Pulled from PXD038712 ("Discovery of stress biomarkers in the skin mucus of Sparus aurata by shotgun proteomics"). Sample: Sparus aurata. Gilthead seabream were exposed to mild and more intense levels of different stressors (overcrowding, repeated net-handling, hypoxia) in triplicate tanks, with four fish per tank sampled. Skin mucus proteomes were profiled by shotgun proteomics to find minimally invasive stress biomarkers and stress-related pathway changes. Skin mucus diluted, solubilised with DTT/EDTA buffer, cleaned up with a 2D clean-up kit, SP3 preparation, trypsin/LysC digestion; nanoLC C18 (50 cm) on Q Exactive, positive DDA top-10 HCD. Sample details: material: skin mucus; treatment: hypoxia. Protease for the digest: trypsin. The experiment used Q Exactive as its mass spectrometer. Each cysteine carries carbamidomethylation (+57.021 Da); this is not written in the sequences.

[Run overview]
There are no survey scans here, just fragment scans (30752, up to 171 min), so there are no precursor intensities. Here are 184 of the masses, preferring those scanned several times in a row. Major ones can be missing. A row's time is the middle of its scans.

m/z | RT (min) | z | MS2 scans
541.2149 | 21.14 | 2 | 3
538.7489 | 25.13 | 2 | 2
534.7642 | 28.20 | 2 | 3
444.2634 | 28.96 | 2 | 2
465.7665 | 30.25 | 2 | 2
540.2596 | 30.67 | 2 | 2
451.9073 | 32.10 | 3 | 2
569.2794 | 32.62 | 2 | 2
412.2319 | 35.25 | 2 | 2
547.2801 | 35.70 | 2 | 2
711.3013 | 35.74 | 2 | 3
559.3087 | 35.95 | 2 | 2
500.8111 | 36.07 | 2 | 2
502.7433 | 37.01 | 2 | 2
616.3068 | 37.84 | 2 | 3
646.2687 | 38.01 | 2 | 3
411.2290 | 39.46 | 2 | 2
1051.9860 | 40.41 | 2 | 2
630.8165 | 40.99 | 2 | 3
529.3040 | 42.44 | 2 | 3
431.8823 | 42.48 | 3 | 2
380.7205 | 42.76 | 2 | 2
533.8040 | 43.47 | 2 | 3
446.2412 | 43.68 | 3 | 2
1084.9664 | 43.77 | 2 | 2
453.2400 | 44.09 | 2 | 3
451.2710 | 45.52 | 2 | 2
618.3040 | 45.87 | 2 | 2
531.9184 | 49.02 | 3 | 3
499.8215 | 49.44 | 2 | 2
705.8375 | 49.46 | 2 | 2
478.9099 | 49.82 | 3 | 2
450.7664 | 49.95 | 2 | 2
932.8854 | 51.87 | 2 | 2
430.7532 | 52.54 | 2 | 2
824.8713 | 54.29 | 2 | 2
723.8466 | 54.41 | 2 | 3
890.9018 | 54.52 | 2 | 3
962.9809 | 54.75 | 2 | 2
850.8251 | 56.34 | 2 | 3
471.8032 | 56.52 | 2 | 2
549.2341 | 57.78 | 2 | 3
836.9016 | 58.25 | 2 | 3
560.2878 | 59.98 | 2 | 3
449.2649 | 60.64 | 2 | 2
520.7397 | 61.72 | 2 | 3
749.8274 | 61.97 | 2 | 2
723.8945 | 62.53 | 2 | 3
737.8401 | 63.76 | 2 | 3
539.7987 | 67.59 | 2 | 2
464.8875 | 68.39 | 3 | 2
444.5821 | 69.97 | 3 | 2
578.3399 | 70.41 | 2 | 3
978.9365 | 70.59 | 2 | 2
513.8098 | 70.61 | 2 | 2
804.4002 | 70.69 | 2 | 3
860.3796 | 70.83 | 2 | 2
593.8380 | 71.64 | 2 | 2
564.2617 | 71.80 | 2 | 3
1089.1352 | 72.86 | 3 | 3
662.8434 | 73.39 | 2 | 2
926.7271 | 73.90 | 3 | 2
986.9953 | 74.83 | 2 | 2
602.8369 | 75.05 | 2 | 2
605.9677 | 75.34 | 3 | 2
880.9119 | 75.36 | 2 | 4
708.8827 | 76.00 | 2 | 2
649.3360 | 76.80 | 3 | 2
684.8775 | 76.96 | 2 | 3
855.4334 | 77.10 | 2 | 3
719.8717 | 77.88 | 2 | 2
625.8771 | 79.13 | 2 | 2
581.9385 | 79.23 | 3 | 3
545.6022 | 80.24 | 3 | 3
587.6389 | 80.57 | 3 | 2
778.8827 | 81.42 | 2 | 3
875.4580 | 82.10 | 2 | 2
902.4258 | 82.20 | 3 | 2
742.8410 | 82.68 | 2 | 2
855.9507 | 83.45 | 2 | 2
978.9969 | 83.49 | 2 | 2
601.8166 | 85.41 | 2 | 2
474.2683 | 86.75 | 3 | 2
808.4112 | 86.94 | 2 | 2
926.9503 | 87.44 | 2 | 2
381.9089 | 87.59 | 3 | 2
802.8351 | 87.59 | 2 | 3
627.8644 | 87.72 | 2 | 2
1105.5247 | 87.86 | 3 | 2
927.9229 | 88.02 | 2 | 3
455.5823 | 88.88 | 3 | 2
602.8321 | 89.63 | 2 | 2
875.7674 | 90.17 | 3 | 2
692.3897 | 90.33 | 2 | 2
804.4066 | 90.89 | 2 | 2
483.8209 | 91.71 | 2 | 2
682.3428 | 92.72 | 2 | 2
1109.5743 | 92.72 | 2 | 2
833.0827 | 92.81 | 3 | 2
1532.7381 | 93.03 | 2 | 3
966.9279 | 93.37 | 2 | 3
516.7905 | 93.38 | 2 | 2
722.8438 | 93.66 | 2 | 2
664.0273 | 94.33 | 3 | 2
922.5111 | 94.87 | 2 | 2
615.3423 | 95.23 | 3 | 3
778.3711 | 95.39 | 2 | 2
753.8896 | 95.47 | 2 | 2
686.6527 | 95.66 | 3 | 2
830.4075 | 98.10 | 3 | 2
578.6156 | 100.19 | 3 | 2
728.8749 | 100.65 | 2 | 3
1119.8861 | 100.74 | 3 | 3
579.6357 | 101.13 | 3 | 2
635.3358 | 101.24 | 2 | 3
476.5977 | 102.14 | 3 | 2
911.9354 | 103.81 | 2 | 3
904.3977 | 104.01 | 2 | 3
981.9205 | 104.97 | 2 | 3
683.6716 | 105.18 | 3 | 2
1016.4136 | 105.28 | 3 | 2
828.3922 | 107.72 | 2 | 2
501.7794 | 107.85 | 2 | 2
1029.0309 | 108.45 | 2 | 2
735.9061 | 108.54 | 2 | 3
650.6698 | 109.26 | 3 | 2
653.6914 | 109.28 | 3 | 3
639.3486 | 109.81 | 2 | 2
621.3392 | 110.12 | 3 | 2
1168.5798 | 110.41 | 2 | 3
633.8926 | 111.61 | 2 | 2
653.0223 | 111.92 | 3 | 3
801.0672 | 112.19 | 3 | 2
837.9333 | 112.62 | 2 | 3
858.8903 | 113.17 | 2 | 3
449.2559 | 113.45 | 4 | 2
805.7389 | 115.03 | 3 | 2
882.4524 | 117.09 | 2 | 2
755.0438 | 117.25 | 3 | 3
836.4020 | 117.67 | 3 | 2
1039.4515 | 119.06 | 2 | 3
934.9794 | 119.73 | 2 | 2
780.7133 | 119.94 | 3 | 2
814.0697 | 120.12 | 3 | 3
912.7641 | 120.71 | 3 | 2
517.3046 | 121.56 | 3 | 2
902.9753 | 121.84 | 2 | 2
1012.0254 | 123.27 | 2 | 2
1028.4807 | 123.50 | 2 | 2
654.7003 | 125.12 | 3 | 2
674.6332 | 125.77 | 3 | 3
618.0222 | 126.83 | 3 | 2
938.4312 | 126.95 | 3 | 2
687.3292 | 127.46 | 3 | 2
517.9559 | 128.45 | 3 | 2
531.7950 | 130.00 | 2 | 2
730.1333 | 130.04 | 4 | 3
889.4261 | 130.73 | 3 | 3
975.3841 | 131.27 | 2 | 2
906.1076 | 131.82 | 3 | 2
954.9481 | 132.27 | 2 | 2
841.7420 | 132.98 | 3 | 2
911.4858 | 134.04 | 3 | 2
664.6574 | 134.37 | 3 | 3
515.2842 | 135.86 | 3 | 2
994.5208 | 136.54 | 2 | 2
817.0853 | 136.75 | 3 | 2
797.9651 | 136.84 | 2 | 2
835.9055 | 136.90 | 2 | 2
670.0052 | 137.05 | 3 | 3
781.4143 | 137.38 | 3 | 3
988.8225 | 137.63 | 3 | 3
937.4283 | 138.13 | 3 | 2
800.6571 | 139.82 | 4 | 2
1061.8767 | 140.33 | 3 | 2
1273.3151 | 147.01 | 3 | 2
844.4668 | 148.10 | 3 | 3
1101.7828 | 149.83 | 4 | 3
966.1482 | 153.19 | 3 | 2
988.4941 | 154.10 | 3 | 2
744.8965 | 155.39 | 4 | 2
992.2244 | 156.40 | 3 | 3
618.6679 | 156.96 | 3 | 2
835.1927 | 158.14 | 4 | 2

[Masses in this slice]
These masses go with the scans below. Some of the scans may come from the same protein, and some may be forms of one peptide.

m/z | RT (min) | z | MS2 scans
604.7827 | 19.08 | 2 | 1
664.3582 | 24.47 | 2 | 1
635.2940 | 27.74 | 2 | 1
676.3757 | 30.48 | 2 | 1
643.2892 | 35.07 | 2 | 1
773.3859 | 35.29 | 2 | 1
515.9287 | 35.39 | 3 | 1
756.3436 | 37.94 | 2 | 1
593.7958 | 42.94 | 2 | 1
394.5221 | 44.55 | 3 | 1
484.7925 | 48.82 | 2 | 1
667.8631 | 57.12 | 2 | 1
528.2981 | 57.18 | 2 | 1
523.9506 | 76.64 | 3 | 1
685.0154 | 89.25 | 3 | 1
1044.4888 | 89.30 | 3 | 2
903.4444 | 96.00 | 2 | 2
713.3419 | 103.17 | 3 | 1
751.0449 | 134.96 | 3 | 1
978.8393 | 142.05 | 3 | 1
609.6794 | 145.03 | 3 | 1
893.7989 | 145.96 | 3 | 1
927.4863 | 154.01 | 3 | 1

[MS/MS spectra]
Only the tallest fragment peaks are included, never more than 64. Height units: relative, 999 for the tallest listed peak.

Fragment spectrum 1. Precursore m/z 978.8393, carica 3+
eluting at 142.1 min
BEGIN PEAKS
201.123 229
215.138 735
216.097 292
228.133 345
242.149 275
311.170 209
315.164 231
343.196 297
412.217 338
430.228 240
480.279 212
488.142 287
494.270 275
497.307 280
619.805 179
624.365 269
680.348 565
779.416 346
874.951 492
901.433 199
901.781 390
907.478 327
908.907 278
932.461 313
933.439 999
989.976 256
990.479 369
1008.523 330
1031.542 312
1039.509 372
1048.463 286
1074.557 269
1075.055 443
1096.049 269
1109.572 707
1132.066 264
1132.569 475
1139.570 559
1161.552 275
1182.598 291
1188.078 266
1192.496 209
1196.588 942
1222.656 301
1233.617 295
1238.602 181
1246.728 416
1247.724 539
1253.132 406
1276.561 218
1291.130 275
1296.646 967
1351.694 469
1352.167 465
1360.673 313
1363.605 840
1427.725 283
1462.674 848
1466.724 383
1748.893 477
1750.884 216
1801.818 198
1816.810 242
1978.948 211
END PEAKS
Identified fragments: 1296.646 -> y23++ | 1196.588 -> y21++ | 215.138 -> b2+ | 1109.572 -> y9+ | 680.348 -> y5+ | 1139.570 -> y20++ | 874.951 -> y15++ | 1748.893 -> y15+ | 1351.694 -> y11+ | 1352.167 -> y24-NH3++ | 1253.132 -> y22++ | 1466.724 -> y12+ | 1039.509 -> y18++ | 990.479 -> y17++ isotope | 779.416 -> y6+ | 228.133 -> IN internal | 412.217 -> b4-H2O+ | 1008.523 -> y8+ | 907.478 -> y7+ | 932.461 -> y16++ | 1360.673 -> y24++ | 1222.656 -> y10+ | 343.196 -> b3+ | 216.097 -> QS internal | 242.149 -> LQ internal | 494.270 -> y4+ | 1096.049 -> y19++ | 1188.078 -> y21-NH3++ | 989.976 -> y17++ | 430.228 -> b4+ | 315.164 -> SIN internal | 201.123 -> SI internal | 1978.948 -> y17+
Candidates:
1) TLQSINSLVDDGPKDEITTQVWTFAR (0.90)
Protein: Angiotensinogen (AGT, A0A671TR53)

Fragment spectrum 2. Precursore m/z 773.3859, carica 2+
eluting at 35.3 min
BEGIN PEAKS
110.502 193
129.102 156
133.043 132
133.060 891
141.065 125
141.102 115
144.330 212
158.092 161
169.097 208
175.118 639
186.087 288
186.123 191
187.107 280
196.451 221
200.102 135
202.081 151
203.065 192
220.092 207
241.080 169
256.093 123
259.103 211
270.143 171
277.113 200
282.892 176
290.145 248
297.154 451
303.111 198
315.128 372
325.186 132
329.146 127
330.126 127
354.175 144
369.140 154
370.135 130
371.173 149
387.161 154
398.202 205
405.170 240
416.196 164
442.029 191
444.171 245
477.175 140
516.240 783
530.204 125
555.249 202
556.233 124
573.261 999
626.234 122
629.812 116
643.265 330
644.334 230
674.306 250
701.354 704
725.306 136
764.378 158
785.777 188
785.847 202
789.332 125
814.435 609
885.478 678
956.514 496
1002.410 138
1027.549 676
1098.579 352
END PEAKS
Identified fragments: 516.240 -> y4+ | 701.354 -> y6+ | 885.478 -> y8+ | 1027.549 -> y10+ | 175.118 -> y1+ | 814.435 -> y7+ | 956.514 -> y9+ | 1098.579 -> y11+ | 290.145 -> y2+ | 644.334 -> y5+ | 303.111 -> CAA internal | 270.143 -> b3-H2O+ | 158.092 -> y1-NH3+ | 764.378 -> prec-H2O++ | 133.043 -> Imm-C(cam) | 629.812 -> y12++
Candidates:
1) LSSCAAAALGKPEDR (0.99)
Protein: D-dopachrome decarboxylase (ddt, A0A671V1Z6)

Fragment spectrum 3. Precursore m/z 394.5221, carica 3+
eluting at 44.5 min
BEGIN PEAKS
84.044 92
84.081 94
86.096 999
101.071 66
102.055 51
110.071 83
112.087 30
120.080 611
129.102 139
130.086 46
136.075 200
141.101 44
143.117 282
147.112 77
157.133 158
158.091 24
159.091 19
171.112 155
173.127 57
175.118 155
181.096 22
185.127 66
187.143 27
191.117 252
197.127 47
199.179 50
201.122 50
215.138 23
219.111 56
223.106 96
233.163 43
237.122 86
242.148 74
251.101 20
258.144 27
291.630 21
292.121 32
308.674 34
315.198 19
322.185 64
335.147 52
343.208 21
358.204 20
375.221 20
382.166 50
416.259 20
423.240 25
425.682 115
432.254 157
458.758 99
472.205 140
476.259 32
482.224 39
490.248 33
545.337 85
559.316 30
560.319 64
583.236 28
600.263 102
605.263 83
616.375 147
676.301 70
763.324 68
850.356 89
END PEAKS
Identified fragments: 86.096 -> Imm-L/I | 120.080 -> Imm-F | 191.117 -> a2+ | 136.075 -> Imm-Y | 175.118 -> y1+ | 472.205 -> y3+ | 425.682 -> y6++ | 600.263 -> y4+ | 223.106 -> SY-CO internal | 84.044 -> Imm-Q-NH3 | 850.356 -> y6+ | 110.071 -> Imm-H | 763.324 -> y5+ | 101.071 -> Imm-Q | 173.127 -> LS-CO internal | 219.111 -> b2+ | 335.147 -> y2+ | 201.122 -> LS internal | 382.166 -> y5++ | 482.224 -> y7++ | 292.121 -> y4-NH3++ | 112.087 -> Imm-R-NH3 | 583.236 -> y4-NH3+ | 158.091 -> y1-NH3+ | 251.101 -> SY internal
Candidates:
1) AFLSYQHCR (0.99)
Protein: Complement C3-like (LOC115582874, A0A671YQN5)

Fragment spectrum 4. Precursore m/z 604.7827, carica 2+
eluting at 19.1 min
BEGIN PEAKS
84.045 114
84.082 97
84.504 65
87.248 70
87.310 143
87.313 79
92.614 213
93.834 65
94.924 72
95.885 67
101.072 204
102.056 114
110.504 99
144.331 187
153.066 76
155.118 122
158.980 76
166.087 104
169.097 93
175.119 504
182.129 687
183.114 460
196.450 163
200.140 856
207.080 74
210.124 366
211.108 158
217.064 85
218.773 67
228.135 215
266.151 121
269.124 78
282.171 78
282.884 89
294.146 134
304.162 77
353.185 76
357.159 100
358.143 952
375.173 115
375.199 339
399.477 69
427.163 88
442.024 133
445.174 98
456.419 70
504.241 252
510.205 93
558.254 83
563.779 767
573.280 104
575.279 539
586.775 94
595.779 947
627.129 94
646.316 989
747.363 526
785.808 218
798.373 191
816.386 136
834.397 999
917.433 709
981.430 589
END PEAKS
Identified fragments: 834.397 -> y8+ | 646.316 -> y6+ | 358.143 -> b3-NH3+ | 595.779 -> prec-H2O++ | 200.140 -> a2+ | 917.433 -> y9-CH4SO+ | 981.430 -> y9+ | 575.279 -> y5+ | 747.363 -> y7+ | 175.119 -> y1+ | 210.124 -> b2-H2O+ | 375.199 -> y3+ | 504.241 -> y4+ | 228.135 -> b2+ | 101.072 -> a1+ | 211.108 -> b2-NH3+ | 816.386 -> y8-H2O+ | 375.173 -> b3+ | 102.056 -> Imm-E | 84.045 -> Imm-E-H2O | 357.159 -> b3-H2O+ | 445.174 -> b4-NH3+ | 558.254 -> y5-NH3+ | 304.162 -> y2+
Candidates:
1) QVM[+15.9949]STAAEAER (0.99)
Protein: E2 ubiquitin-conjugating enzyme (ube2r2, A0A671U219)

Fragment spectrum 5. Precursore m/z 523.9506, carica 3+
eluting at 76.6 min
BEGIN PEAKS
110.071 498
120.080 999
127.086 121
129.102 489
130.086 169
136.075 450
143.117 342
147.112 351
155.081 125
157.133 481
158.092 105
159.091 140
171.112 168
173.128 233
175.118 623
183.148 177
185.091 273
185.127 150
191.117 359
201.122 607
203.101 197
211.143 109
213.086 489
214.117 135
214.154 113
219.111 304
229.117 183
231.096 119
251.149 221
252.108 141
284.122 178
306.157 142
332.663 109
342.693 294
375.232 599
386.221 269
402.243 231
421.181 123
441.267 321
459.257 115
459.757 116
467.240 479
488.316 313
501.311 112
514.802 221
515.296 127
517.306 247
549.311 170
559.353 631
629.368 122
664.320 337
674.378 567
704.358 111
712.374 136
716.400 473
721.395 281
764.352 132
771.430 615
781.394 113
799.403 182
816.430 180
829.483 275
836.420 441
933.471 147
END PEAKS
Identified fragments: 559.353 -> y5+ | 175.118 -> y1+ | 771.430 -> y7+ | 375.232 -> y3+ | 674.378 -> y6+ | 110.071 -> Imm-H | 157.133 -> a2+ | 136.075 -> Imm-Y | 488.316 -> y4+ | 386.221 -> y7++ | 799.403 -> b7+ | 284.122 -> PDA internal | 549.311 -> b5+ | 185.127 -> b2+ | 712.374 -> b6+ | 781.394 -> b7-H2O+ | 158.092 -> y1-NH3+
Candidates:
1) AILHNYSPDAITVR (0.99)
Protein: Complement C3-like (LOC115582874, A0A671YQN5)
Probable second peptide in the scan: AFISQVGLGR, charge 2, m/z 524.30; its peaks: 219.111 -> b2+ | 402.243 -> y4+ | 501.311 -> y5+ | 629.368 -> y6+ | 716.400 -> y7+ | 829.483 -> y8+

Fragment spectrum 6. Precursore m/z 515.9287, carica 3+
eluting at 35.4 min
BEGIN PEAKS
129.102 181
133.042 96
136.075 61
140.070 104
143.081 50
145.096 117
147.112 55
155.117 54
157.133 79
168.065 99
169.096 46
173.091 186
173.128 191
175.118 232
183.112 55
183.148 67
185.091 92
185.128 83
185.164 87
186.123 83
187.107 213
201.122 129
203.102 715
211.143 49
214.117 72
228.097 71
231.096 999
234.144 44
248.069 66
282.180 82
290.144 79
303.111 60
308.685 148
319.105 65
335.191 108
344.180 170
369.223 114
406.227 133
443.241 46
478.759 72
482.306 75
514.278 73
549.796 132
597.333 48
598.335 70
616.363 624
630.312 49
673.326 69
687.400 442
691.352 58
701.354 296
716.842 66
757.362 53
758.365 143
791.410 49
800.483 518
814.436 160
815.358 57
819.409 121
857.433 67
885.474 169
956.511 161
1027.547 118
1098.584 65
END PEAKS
The same neutral mass as scan 2, in a different charge state and at about the same time. Shared peaks include scan 2's y1+, y2+, y6+, y7+, y8+, y9+, y10+ and y11+.
Identified fragments: 701.354 -> y6+ | 175.118 -> y1+ | 173.128 -> a2+ | 885.474 -> y8+ | 956.511 -> y9+ | 814.436 -> y7+ | 549.796 -> y11++ | 201.122 -> b2+ | 1027.547 -> y10+ | 133.042 -> Imm-C(cam) | 290.144 -> y2+ | 514.278 -> y10++ | 478.759 -> y9++ | 214.117 -> AAA internal | 673.326 -> y13++ | 716.842 -> y14++ | 319.105 -> SCA internal | 1098.584 -> y11+ | 303.111 -> CAA internal | 183.112 -> b2-H2O+ | 443.241 -> y8++
Candidates:
1) LSSCAAAALGKPEDR (0.99)
Protein: D-dopachrome decarboxylase (ddt, A0A671V1Z6)

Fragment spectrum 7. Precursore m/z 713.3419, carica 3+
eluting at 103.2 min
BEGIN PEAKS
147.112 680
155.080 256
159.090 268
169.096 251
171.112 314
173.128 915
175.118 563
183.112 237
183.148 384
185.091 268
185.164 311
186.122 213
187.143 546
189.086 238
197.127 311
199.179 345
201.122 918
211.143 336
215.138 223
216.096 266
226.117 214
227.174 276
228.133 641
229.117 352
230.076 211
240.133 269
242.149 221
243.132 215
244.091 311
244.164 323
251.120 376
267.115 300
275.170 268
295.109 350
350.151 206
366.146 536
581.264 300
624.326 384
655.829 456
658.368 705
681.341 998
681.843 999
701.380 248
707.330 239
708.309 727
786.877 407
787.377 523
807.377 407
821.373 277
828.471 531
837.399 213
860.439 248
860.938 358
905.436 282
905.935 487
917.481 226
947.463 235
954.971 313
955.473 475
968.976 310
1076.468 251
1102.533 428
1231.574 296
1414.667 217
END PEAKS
Identified fragments: 147.112 -> y1+ | 366.146 -> b3+ | 787.377 -> y13++ isotope | 1102.533 -> y9+ | 786.877 -> y13++ | 295.109 -> b2+ | 267.115 -> a2+ | 1231.574 -> y10+ | 707.330 -> prec-H2O+++ | 837.399 -> y14++
Candidates:
1) M[+15.9949]FAVTPLMEPVERDEETK (0.90)
Protein: Complement C3-like (LOC115582874, A0A671YQN5)

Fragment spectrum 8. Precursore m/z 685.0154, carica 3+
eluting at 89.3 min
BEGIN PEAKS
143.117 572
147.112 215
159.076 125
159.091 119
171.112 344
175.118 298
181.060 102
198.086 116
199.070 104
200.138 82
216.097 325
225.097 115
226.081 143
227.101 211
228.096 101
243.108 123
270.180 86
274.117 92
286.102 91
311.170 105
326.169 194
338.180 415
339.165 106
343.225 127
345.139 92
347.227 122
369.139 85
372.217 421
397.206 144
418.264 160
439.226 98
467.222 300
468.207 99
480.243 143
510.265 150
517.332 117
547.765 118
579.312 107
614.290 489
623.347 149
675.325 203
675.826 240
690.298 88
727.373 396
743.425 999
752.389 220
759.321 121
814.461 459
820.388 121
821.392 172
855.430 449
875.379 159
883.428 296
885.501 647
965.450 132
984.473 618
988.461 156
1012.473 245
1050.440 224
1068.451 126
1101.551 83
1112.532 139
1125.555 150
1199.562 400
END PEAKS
Identified fragments: none
Candidates: no peptide assigned

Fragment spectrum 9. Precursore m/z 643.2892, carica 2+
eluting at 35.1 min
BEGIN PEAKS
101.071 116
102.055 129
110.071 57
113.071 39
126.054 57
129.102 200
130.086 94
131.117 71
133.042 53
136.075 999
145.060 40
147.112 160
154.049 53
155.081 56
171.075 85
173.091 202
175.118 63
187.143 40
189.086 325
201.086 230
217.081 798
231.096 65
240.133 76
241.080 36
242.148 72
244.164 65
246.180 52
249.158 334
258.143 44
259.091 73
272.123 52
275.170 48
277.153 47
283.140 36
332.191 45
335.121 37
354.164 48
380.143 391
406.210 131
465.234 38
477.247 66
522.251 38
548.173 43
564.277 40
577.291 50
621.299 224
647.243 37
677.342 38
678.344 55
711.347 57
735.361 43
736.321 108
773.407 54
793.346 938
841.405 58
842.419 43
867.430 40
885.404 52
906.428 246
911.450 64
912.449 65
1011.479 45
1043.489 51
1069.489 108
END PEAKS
Identified fragments: 136.075 -> Imm-Y | 793.346 -> y8+ | 217.081 -> b2+ | 380.143 -> b3+ | 249.158 -> YI-CO internal | 189.086 -> a2+ | 906.428 -> y9+ | 621.299 -> y6+ | 129.102 -> y1-H2O+ | 147.112 -> y1+ | 406.210 -> y3+ | 102.055 -> Imm-E | 736.321 -> y7+ | 1069.489 -> y10+ | 130.086 -> y1-NH3+ | 477.247 -> y4+ | 133.042 -> Imm-C(cam) | 246.180 -> y2+ | 277.153 -> YI internal | 564.277 -> y5+ | 145.060 -> GS internal
Candidates:
1) SEYIGDGSACVK (0.99)
Protein: Complement C3-like (LOC115582874, A0A671YQN5)

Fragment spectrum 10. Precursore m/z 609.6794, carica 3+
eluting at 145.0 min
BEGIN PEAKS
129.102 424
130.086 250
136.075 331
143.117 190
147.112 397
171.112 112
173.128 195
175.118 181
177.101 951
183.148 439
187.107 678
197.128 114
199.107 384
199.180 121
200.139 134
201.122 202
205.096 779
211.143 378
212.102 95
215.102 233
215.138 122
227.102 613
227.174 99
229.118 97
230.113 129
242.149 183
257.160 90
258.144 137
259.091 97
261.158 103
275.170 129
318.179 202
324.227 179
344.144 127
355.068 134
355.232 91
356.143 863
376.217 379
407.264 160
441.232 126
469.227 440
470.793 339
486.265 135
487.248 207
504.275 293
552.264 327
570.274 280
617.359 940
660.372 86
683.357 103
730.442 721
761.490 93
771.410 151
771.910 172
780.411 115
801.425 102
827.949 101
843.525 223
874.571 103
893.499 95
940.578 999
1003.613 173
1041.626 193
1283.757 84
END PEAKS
Identified fragments: 940.578 -> y8+ | 177.101 -> a2+ | 617.359 -> y5+ | 356.143 -> PEE internal | 205.096 -> b2+ | 730.442 -> y6+ | 227.102 -> PE internal | 469.227 -> LPEE internal | 183.148 -> LP-CO internal | 129.102 -> y1-H2O+ | 147.112 -> y1+ | 199.107 -> TP internal | 376.217 -> y3+ | 211.143 -> LP internal | 470.793 -> y8++ | 504.275 -> y4+ | 570.274 -> PEELT internal | 130.086 -> y1-NH3+ | 843.525 -> y7+ | 487.248 -> y4-NH3+ | 318.179 -> b3+ | 1041.626 -> y9+ | 242.149 -> LQ internal | 324.227 -> PLI internal | 258.144 -> y2-NH3+ | 486.265 -> y4-H2O+ | 230.113 -> QT internal | 275.170 -> y2+ | 441.232 -> ELTP internal | 215.138 -> LT internal | 199.180 -> LI-CO internal | 197.128 -> LT-H2O internal | 171.112 -> TP-CO internal | 261.158 -> FL internal | 227.174 -> LI internal | 259.091 -> EE internal | 212.102 -> QT-H2O internal | 355.232 -> ILQ internal | 257.160 -> y2-H2O+ | 1283.757 -> y11+
Candidates:
1) GFLPEELTPLILQTQK (0.99)
Protein: Electron transfer flavoprotein subunit alpha, mitochondrial (ETFA, A0A671XRW6)

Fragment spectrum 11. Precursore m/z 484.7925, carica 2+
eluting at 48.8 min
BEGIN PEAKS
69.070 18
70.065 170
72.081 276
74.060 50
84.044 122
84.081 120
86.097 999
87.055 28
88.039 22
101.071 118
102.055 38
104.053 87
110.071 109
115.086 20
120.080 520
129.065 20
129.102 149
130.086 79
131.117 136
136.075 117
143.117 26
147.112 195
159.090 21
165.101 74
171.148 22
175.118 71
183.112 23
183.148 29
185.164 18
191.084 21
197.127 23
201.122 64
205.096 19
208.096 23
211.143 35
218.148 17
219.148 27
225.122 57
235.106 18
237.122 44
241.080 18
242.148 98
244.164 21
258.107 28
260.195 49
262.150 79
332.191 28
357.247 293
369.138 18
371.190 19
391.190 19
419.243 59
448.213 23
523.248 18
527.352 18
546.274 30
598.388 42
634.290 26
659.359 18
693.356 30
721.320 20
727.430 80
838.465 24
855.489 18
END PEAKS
Identified fragments: 86.097 -> Imm-L/I | 357.247 -> y3+ | 147.112 -> y1+ | 70.065 -> Imm-P | 129.102 -> y1-H2O+ | 84.044 -> Imm-E-H2O | 84.081 -> Imm-K-NH3 | 101.071 -> Imm-Q | 242.148 -> b2+ | 727.430 -> y7+ | 130.086 -> y1-NH3+ | 419.243 -> y8-H2O++ | 225.122 -> b2-NH3+ | 260.195 -> y2+ | 598.388 -> y6+ | 102.055 -> Imm-E | 211.143 -> IP internal | 183.148 -> IP-CO internal | 258.107 -> QE internal | 838.465 -> y8-NH3+ | 129.065 -> AG internal | 371.190 -> b3+ | 527.352 -> y5+ | 855.489 -> y8+
Candidates:
1) IQEAGIPLK (0.99)
Protein: Angiotensinogen (AGT, A0A671TR53)

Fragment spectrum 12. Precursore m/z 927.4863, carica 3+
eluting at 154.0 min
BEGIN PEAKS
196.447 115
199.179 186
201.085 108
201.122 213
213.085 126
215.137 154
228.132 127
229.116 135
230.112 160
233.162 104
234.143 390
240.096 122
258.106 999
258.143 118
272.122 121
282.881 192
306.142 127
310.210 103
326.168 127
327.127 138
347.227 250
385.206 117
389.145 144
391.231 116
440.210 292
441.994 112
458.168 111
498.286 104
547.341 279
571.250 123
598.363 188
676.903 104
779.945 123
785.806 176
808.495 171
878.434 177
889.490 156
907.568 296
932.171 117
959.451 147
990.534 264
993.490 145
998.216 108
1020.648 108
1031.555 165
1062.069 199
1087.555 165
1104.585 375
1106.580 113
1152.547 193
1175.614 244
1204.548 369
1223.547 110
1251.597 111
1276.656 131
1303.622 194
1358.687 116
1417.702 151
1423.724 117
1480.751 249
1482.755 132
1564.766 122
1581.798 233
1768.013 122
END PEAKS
Identified fragments: 258.106 -> b3+ | 234.143 -> y2+ | 1104.585 -> y10+ | 547.341 -> y5+ | 990.534 -> y9+ | 347.227 -> y3+ | 1480.751 -> y14+ | 1175.614 -> y11+ | 1581.798 -> y15+ | 201.122 -> SL internal | 1087.555 -> y10-NH3+ | 230.112 -> a3+ | 889.490 -> y8+ | 215.137 -> LT internal | 389.145 -> b4+ | 229.116 -> LD internal | 1276.656 -> y12+ | 306.142 -> TGF internal | 571.250 -> b6-H2O+ | 1564.766 -> y15-NH3+ | 240.096 -> b3-H2O+ | 272.122 -> DVG internal | 385.206 -> LDVG internal | 1423.724 -> y13+ | 458.168 -> b5-H2O+
Candidates:
1) DAAMSLLDVGLLTGFTANTNDLSLLSK (0.99)
Protein: a variant or close relative of Complement C3-like (LOC115582874, A0A671YQN5)

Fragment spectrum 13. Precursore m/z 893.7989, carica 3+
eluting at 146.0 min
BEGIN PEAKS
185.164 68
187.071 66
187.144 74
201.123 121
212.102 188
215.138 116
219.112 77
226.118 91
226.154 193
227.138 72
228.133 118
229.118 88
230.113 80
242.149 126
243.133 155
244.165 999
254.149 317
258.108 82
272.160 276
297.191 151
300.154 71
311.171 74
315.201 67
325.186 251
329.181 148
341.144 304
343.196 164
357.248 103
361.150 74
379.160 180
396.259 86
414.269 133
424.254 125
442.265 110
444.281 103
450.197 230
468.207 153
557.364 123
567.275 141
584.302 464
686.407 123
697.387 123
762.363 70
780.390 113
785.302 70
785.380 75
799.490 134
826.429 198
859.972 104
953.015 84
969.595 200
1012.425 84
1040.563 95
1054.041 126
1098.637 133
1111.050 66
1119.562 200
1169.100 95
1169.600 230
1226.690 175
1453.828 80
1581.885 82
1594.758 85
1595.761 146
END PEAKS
Identified fragments: 244.165 -> y2+ | 254.149 -> b3-H2O+ | 272.160 -> b3+ | 325.186 -> b4-H2O+ | 1169.600 -> y20++ isotope | 1119.562 -> y19++ | 969.595 -> y9+ | 226.154 -> y2-H2O+ | 212.102 -> GTA-H2O internal | 1226.690 -> y11+ | 343.196 -> b4+ | 243.133 -> LE internal | 329.181 -> GTAV internal | 799.490 -> y7+ | 1098.637 -> y10+ | 414.269 -> a5+ | 1054.041 -> y18++ | 242.149 -> LQ internal | 424.254 -> b5-H2O+ | 557.364 -> y5+ | 686.407 -> y6+ | 201.123 -> LS internal | 228.133 -> NL internal | 215.138 -> LE-CO internal | 442.265 -> b5+ | 859.972 -> y15++ | 357.248 -> y3+ | 444.281 -> y4+ | 1169.100 -> y20++ | 953.015 -> y16++ | 258.108 -> QE internal | 1581.885 -> y14+ | 1453.828 -> y13+ | 230.113 -> GTA internal | 227.138 -> y2-NH3+ | 300.154 -> EGL internal | 315.201 -> a4+ | 187.071 -> EG internal | 1111.050 -> y19-NH3++
Candidates:
1) LGTAVMSDWHQNLQEGLLELSLPK (0.99)
Protein: Angiotensinogen (AGT, A0A671TR53)

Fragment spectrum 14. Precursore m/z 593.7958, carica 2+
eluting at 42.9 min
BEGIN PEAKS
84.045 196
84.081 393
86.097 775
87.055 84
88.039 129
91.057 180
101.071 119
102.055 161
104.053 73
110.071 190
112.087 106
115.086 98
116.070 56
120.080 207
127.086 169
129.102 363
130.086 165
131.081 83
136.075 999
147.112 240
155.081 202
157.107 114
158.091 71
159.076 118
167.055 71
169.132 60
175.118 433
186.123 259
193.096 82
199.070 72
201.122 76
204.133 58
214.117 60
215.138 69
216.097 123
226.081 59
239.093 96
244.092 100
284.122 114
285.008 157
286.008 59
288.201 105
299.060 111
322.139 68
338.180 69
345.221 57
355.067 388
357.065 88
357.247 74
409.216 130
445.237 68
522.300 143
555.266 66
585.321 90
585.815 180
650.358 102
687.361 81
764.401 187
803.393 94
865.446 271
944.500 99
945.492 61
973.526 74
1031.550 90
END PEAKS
Identified fragments: 136.075 -> Imm-Y | 86.097 -> Imm-L/I | 175.118 -> y1+ | 865.446 -> y7+ | 84.045 -> Imm-Q-NH3 | 764.401 -> y6+ | 522.300 -> y4+ | 409.216 -> y3+ | 101.071 -> Imm-Q | 159.076 -> b2+ | 157.107 -> y1-H2O+ | 112.087 -> Imm-R-NH3 | 650.358 -> y5+ | 87.055 -> Imm-N | 131.081 -> a2+ | 158.091 -> y1-NH3+ | 338.180 -> y2+ | 322.139 -> b3+
Candidates:
1) TGYTNQLAYR (0.99)
Protein: a variant or close relative of Complement C3-like (LOC115582874, A0A671YQN5)

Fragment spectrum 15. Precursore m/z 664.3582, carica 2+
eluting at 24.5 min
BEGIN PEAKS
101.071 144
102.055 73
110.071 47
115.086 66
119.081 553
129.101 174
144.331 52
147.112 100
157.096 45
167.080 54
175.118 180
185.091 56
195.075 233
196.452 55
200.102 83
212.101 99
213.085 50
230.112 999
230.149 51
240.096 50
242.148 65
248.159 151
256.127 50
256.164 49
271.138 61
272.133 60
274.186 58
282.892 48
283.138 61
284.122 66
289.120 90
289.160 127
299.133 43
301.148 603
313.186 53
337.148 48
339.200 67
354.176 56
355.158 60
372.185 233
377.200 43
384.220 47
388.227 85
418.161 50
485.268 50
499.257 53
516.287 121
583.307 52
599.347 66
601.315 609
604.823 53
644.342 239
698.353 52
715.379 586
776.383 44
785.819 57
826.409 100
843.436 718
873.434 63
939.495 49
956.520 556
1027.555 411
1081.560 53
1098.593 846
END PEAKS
Identified fragments: 230.112 -> b2+ | 1098.593 -> y10+ | 843.436 -> y7+ | 301.148 -> b3+ | 715.379 -> y6+ | 956.520 -> y8+ | 1027.555 -> y9+ | 644.342 -> y5+ | 372.185 -> b4+ | 175.118 -> y1+ | 101.071 -> Imm-Q | 289.160 -> y2+ | 516.287 -> y4+ | 826.409 -> y7-NH3+ | 212.101 -> b2-H2O+ | 388.227 -> y3+ | 200.102 -> QA internal | 284.122 -> b3-NH3+ | 242.148 -> LQ internal | 283.138 -> b3-H2O+ | 271.138 -> QAA internal | 272.133 -> y2-NH3+ | 355.158 -> b4-NH3+ | 354.176 -> b4-H2O+ | 1081.560 -> y10-NH3+ | 499.257 -> y4-NH3+ | 313.186 -> ALQ internal | 698.353 -> y6-NH3+ | 213.085 -> b2-NH3+ | 485.268 -> b5+ | 939.495 -> y8-NH3+ | 256.164 -> AAL internal | 384.220 -> QAAL internal
Candidates:
1) TQAALQAQQVNR (0.99)
Protein: Transcription initiation factor TFIID subunit 6 (TAF6, A0A671YE49)

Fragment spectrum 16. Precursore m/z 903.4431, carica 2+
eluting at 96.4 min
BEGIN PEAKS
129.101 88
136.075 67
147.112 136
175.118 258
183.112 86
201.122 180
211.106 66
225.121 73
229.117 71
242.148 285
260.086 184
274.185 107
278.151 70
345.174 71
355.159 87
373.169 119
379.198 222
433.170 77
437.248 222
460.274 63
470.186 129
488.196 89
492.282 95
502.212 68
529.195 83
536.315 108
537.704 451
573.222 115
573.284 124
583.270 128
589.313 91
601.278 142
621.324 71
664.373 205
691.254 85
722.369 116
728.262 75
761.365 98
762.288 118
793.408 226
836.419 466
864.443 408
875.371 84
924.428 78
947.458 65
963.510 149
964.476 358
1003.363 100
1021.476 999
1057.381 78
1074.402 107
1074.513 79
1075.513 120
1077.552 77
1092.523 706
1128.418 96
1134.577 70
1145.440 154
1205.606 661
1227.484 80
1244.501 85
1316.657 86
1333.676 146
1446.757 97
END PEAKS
Identified fragments: 1021.476 -> y9+ | 1092.523 -> y10+ | 1205.606 -> y11+ | 864.443 -> b9-H2O+ | 260.086 -> SDG internal | 201.122 -> a2+ | 601.278 -> b6+ | 147.112 -> y1+ | 470.186 -> b5-H2O+ | 583.270 -> b6-H2O+ | 573.284 -> a6+ | 373.169 -> SDGI internal | 589.313 -> y5+ | 488.196 -> b5+ | 129.101 -> y1-H2O+ | 691.254 -> PGYDEE internal | 1074.513 -> y10-H2O+ | 924.428 -> y8+ | 433.170 -> PGYD internal | 229.117 -> b2+ | 136.075 -> Imm-Y | 211.106 -> b2-H2O+ | 460.274 -> y4+
Candidates:
1) EVSDGIIAPGYDEEALK (0.95)
Protein: Bifunctional purine biosynthesis protein ATIC (ATIC, A0A671WYC6)

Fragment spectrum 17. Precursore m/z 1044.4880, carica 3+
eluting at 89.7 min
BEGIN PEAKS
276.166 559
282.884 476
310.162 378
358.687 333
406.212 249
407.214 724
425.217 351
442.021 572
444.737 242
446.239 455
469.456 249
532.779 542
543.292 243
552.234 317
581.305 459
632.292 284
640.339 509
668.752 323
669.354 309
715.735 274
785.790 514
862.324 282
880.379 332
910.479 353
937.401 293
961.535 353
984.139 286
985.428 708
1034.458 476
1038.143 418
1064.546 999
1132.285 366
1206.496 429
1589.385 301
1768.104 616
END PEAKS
Identified fragments: none
Candidates: not identified

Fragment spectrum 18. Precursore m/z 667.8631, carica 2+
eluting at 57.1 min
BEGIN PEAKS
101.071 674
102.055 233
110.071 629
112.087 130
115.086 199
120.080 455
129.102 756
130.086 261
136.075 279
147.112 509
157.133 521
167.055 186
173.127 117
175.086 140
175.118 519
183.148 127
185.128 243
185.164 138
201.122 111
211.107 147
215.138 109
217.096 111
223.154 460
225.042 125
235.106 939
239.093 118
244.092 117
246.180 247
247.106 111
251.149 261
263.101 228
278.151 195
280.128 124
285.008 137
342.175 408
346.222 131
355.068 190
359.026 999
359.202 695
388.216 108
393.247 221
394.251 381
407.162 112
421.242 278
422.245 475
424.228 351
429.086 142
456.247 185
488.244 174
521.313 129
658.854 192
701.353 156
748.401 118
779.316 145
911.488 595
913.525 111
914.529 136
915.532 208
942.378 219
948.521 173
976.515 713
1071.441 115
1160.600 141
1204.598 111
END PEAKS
Identified fragments: 976.515 -> b9+ | 359.202 -> y3+ | 911.488 -> y8+ | 175.118 -> y1+ | 342.175 -> y3-NH3+ | 424.228 -> b4+ | 102.055 -> Imm-E | 658.854 -> prec-H2O++ | 456.247 -> y8++ | 488.244 -> y4+ | 948.521 -> a9+ | 701.353 -> y6+ | 211.107 -> b2+ | 1160.600 -> b11+ | 112.087 -> Imm-R-NH3 | 748.401 -> b7+ | 1204.598 -> y11-NH3+
Candidates:
1) LN[-17.0265]GRPINVEPSR (0.75)
2) something else (0.25)
Protein: RNA binding motif protein 4.3 (LOC115589474, A0A671Y0U1), if the peptide is right

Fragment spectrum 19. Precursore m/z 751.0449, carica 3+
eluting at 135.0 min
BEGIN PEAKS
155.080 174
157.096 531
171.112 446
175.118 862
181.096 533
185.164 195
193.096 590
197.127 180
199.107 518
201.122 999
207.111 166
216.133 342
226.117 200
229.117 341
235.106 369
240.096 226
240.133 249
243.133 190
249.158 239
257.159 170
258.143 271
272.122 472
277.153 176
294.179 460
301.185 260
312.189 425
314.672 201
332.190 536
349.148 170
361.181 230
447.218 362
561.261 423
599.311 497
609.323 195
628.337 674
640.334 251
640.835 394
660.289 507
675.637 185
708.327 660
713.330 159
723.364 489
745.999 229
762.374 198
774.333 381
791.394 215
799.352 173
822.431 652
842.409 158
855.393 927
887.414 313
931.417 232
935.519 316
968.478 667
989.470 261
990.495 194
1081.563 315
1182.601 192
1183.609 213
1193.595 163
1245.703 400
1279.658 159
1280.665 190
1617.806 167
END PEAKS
Identified fragments: 822.431 -> y7+ | 157.096 -> b2+ | 723.364 -> y6+ | 272.122 -> b3+ | 935.519 -> y8+ | 258.143 -> y2-H2O+ | 609.323 -> y5+ | 990.495 -> y17++ | 1617.806 -> y14+ | 842.409 -> b8-NH3+
Candidates:
1) GVDFSKPQEAEQLVNSFVEK (0.90)
Protein: Angiotensinogen (AGT, A0A671TR53)

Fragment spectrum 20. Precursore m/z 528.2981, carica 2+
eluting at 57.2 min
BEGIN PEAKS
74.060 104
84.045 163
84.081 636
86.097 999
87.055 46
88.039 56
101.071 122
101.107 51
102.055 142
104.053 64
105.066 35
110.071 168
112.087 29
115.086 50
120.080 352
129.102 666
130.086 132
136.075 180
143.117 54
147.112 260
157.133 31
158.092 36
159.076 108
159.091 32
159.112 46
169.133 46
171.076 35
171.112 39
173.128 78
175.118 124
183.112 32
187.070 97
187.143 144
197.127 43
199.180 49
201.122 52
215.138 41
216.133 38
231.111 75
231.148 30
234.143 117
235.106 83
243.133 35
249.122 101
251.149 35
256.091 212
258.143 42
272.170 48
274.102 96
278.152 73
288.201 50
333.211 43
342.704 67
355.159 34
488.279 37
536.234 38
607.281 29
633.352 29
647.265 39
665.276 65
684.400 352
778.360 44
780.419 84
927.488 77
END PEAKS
Identified fragments: 129.102 -> y1-H2O+ | 84.081 -> Imm-K-NH3 | 120.080 -> Imm-F | 147.112 -> y1+ | 130.086 -> y1-NH3+ | 234.143 -> y2+ | 780.419 -> y7+ | 927.488 -> y8+ | 101.107 -> a1+ | 87.055 -> Imm-N | 333.211 -> y3+ | 216.133 -> y2-H2O+ | 607.281 -> b5-NH3+ | 633.352 -> y6+
Candidates:
1) KFFSNVVSK (0.99)
Protein: Bifunctional purine biosynthesis protein ATIC (ATIC, A0A671WYC6)

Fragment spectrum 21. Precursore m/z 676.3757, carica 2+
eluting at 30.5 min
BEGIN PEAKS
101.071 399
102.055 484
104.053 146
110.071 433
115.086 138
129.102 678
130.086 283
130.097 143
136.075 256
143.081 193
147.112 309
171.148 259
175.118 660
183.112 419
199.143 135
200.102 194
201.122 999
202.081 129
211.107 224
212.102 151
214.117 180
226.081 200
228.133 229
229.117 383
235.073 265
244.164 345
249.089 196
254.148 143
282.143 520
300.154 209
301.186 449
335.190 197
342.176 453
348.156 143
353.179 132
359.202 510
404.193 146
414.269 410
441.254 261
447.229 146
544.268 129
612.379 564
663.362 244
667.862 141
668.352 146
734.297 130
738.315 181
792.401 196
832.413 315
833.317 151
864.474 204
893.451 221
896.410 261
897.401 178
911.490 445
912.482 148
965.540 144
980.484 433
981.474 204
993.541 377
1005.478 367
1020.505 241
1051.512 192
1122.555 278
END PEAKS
Identified fragments: 175.118 -> y1+ | 359.202 -> y3+ | 102.055 -> Imm-E | 342.176 -> y3-NH3+ | 911.490 -> y8+ | 993.541 -> b9+ | 441.254 -> b4+ | 228.133 -> b2+ | 211.107 -> b2-NH3+ | 667.862 -> prec-NH3++
Candidates:
1) LNGRPINVEPSR (0.90)
Protein: RNA binding motif protein 4.3 (LOC115589474, A0A671Y0U1)
Probable second peptide in the scan: EVAASTESLQTSK, charge 2, m/z 675.84; its peaks: 147.112 -> y1+ | 229.117 -> b2+ | 300.154 -> b3+ | 335.190 -> y3+ | 663.362 -> y6+ | 792.401 -> y7+ | 893.451 -> y8+ | 980.484 -> y9+ | 1122.555 -> y11+

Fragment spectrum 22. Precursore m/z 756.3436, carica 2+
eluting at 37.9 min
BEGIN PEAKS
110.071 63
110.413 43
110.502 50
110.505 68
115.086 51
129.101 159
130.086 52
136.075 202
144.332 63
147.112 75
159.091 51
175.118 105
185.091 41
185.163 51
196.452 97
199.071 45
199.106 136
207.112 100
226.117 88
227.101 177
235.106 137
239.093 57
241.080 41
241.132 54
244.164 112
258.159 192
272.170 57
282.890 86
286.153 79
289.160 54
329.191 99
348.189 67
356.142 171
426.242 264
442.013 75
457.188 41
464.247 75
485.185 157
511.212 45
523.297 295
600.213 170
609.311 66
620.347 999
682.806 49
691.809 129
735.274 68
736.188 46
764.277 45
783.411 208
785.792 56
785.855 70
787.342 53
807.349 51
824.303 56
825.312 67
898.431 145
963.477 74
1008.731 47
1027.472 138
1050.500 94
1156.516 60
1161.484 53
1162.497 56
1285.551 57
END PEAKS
Identified fragments: 620.347 -> y6+ | 523.297 -> y5+ | 426.242 -> y4+ | 783.411 -> y7+ | 136.075 -> Imm-Y | 227.101 -> b2+ | 356.142 -> b3+ | 485.185 -> b4+ | 898.431 -> y8+ | 1027.472 -> y9+ | 199.106 -> a2+ | 175.118 -> y1+ | 329.191 -> y3+ | 1156.516 -> y10+ | 1285.551 -> y11+ | 457.188 -> a4+
Candidates:
1) PEEEEDYPPPPGR (0.90)
Protein: RNA binding motif protein 4.3 (LOC115589474, A0A671Y0U1)

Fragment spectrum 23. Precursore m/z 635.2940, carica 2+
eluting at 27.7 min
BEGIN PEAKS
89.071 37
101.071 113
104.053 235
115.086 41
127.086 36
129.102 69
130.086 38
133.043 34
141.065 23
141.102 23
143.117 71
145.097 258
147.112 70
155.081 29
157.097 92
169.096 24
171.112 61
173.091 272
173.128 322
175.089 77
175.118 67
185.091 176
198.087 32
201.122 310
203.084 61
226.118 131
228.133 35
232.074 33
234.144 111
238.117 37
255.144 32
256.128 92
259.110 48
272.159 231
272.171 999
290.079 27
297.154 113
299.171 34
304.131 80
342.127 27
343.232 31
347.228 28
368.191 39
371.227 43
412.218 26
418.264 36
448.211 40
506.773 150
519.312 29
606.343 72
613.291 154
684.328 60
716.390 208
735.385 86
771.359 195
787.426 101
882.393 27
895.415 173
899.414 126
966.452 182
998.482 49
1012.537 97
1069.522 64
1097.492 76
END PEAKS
Identified fragments: 173.091 -> b2+ | 145.097 -> a2+ | 104.053 -> Imm-M | 272.159 -> AIS internal | 966.452 -> y9+ | 895.415 -> y8+ | 234.144 -> y2+ | 735.385 -> y7+ | 304.131 -> b3+ | 1097.492 -> y10+ | 606.343 -> y6+ | 147.112 -> y1+ | 129.102 -> y1-H2O+ | 448.211 -> y8++ | 130.086 -> y1-NH3+ | 418.264 -> y4+ | 133.043 -> Imm-C(cam) | 519.312 -> y5+ | 155.081 -> b2-H2O+ | 347.228 -> y3+
Candidates:
1) TAMACESTAISK (0.99)
Protein: Complement C3-like (LOC115582874, A0A671YQN5)
Probable second peptide in the scan: SPAPQAPGGSSALK, charge 2, m/z 634.34; its peaks: 185.091 -> b2+ | 256.128 -> b3+ | 716.390 -> y8+ | 787.426 -> y9+ | 1012.537 -> y11+

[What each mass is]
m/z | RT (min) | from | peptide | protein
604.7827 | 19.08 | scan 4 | QVM[+15.9949]STAAEAER | ube2r2
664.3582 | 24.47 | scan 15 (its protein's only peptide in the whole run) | TQAALQAQQVNR | TAF6 (rests on one peptide)
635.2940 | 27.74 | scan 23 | TAMACESTAISK | Complement C3-like (A0A671YQN5)
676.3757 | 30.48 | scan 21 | LNGRPINVEPSR | RNA binding motif protein 4.3 (A0A671Y0U1)
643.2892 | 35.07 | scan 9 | SEYIGDGSACVK | Complement C3-like (A0A671YQN5)
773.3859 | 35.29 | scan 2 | LSSCAAAALGKPEDR | ddt
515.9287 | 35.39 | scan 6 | LSSCAAAALGKPEDR | ddt
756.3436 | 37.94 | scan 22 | PEEEEDYPPPPGR | RNA binding motif protein 4.3 (A0A671Y0U1)
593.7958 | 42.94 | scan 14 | TGYTNQLAYR | a variant or close relative of Complement C3-like (A0A671YQN5)
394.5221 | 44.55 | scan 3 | AFLSYQHCR | Complement C3-like (A0A671YQN5)
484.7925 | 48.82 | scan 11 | IQEAGIPLK | AGT
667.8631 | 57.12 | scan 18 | LN[-17.0265]GRPINVEPSR (uncertain) | RNA binding motif protein 4.3 (A0A671Y0U1), if the peptide is right
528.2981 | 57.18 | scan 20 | KFFSNVVSK | ATIC
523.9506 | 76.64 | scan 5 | AILHNYSPDAITVR | Complement C3-like (A0A671YQN5)
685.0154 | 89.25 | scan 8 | no label | -
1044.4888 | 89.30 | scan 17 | no label | -
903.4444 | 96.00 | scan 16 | EVSDGIIAPGYDEEALK | ATIC
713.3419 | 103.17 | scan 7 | M[+15.9949]FAVTPLMEPVERDEETK | Complement C3-like (A0A671YQN5)
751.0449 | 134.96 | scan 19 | GVDFSKPQEAEQLVNSFVEK | AGT
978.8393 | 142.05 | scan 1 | TLQSINSLVDDGPKDEITTQVWTFAR | AGT
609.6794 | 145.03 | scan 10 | GFLPEELTPLILQTQK | ETFA
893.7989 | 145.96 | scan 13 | LGTAVMSDWHQNLQEGLLELSLPK | AGT
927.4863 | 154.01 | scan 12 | DAAMSLLDVGLLTGFTANTNDLSLLSK | a variant or close relative of Complement C3-like (A0A671YQN5)

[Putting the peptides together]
- Scans 1, 11, 13 and 19: 4 peptides of Angiotensinogen (AGT, A0A671TR53). These scans cover residues 165-190, 214-233, 338-361 and 425-433 of its 463 residues.
- Scans 3, 5, 7, 9, 12, 14 and 23: 7 peptides of Complement C3-like (LOC115582874, A0A671YQN5) or of its close relatives.
- Scans 16 and 20: 2 peptides of Bifunctional purine biosynthesis protein ATIC (ATIC, A0A671WYC6). These scans cover residues 336-352 and 398-406 of its 591 residues.
- Scans 21 and 22: 2 peptides of RNA binding motif protein 4.3 (LOC115589474, A0A671Y0U1). These scans cover residues 60-71 and 154-166 of its 342 residues. Scan 18 may belong here too.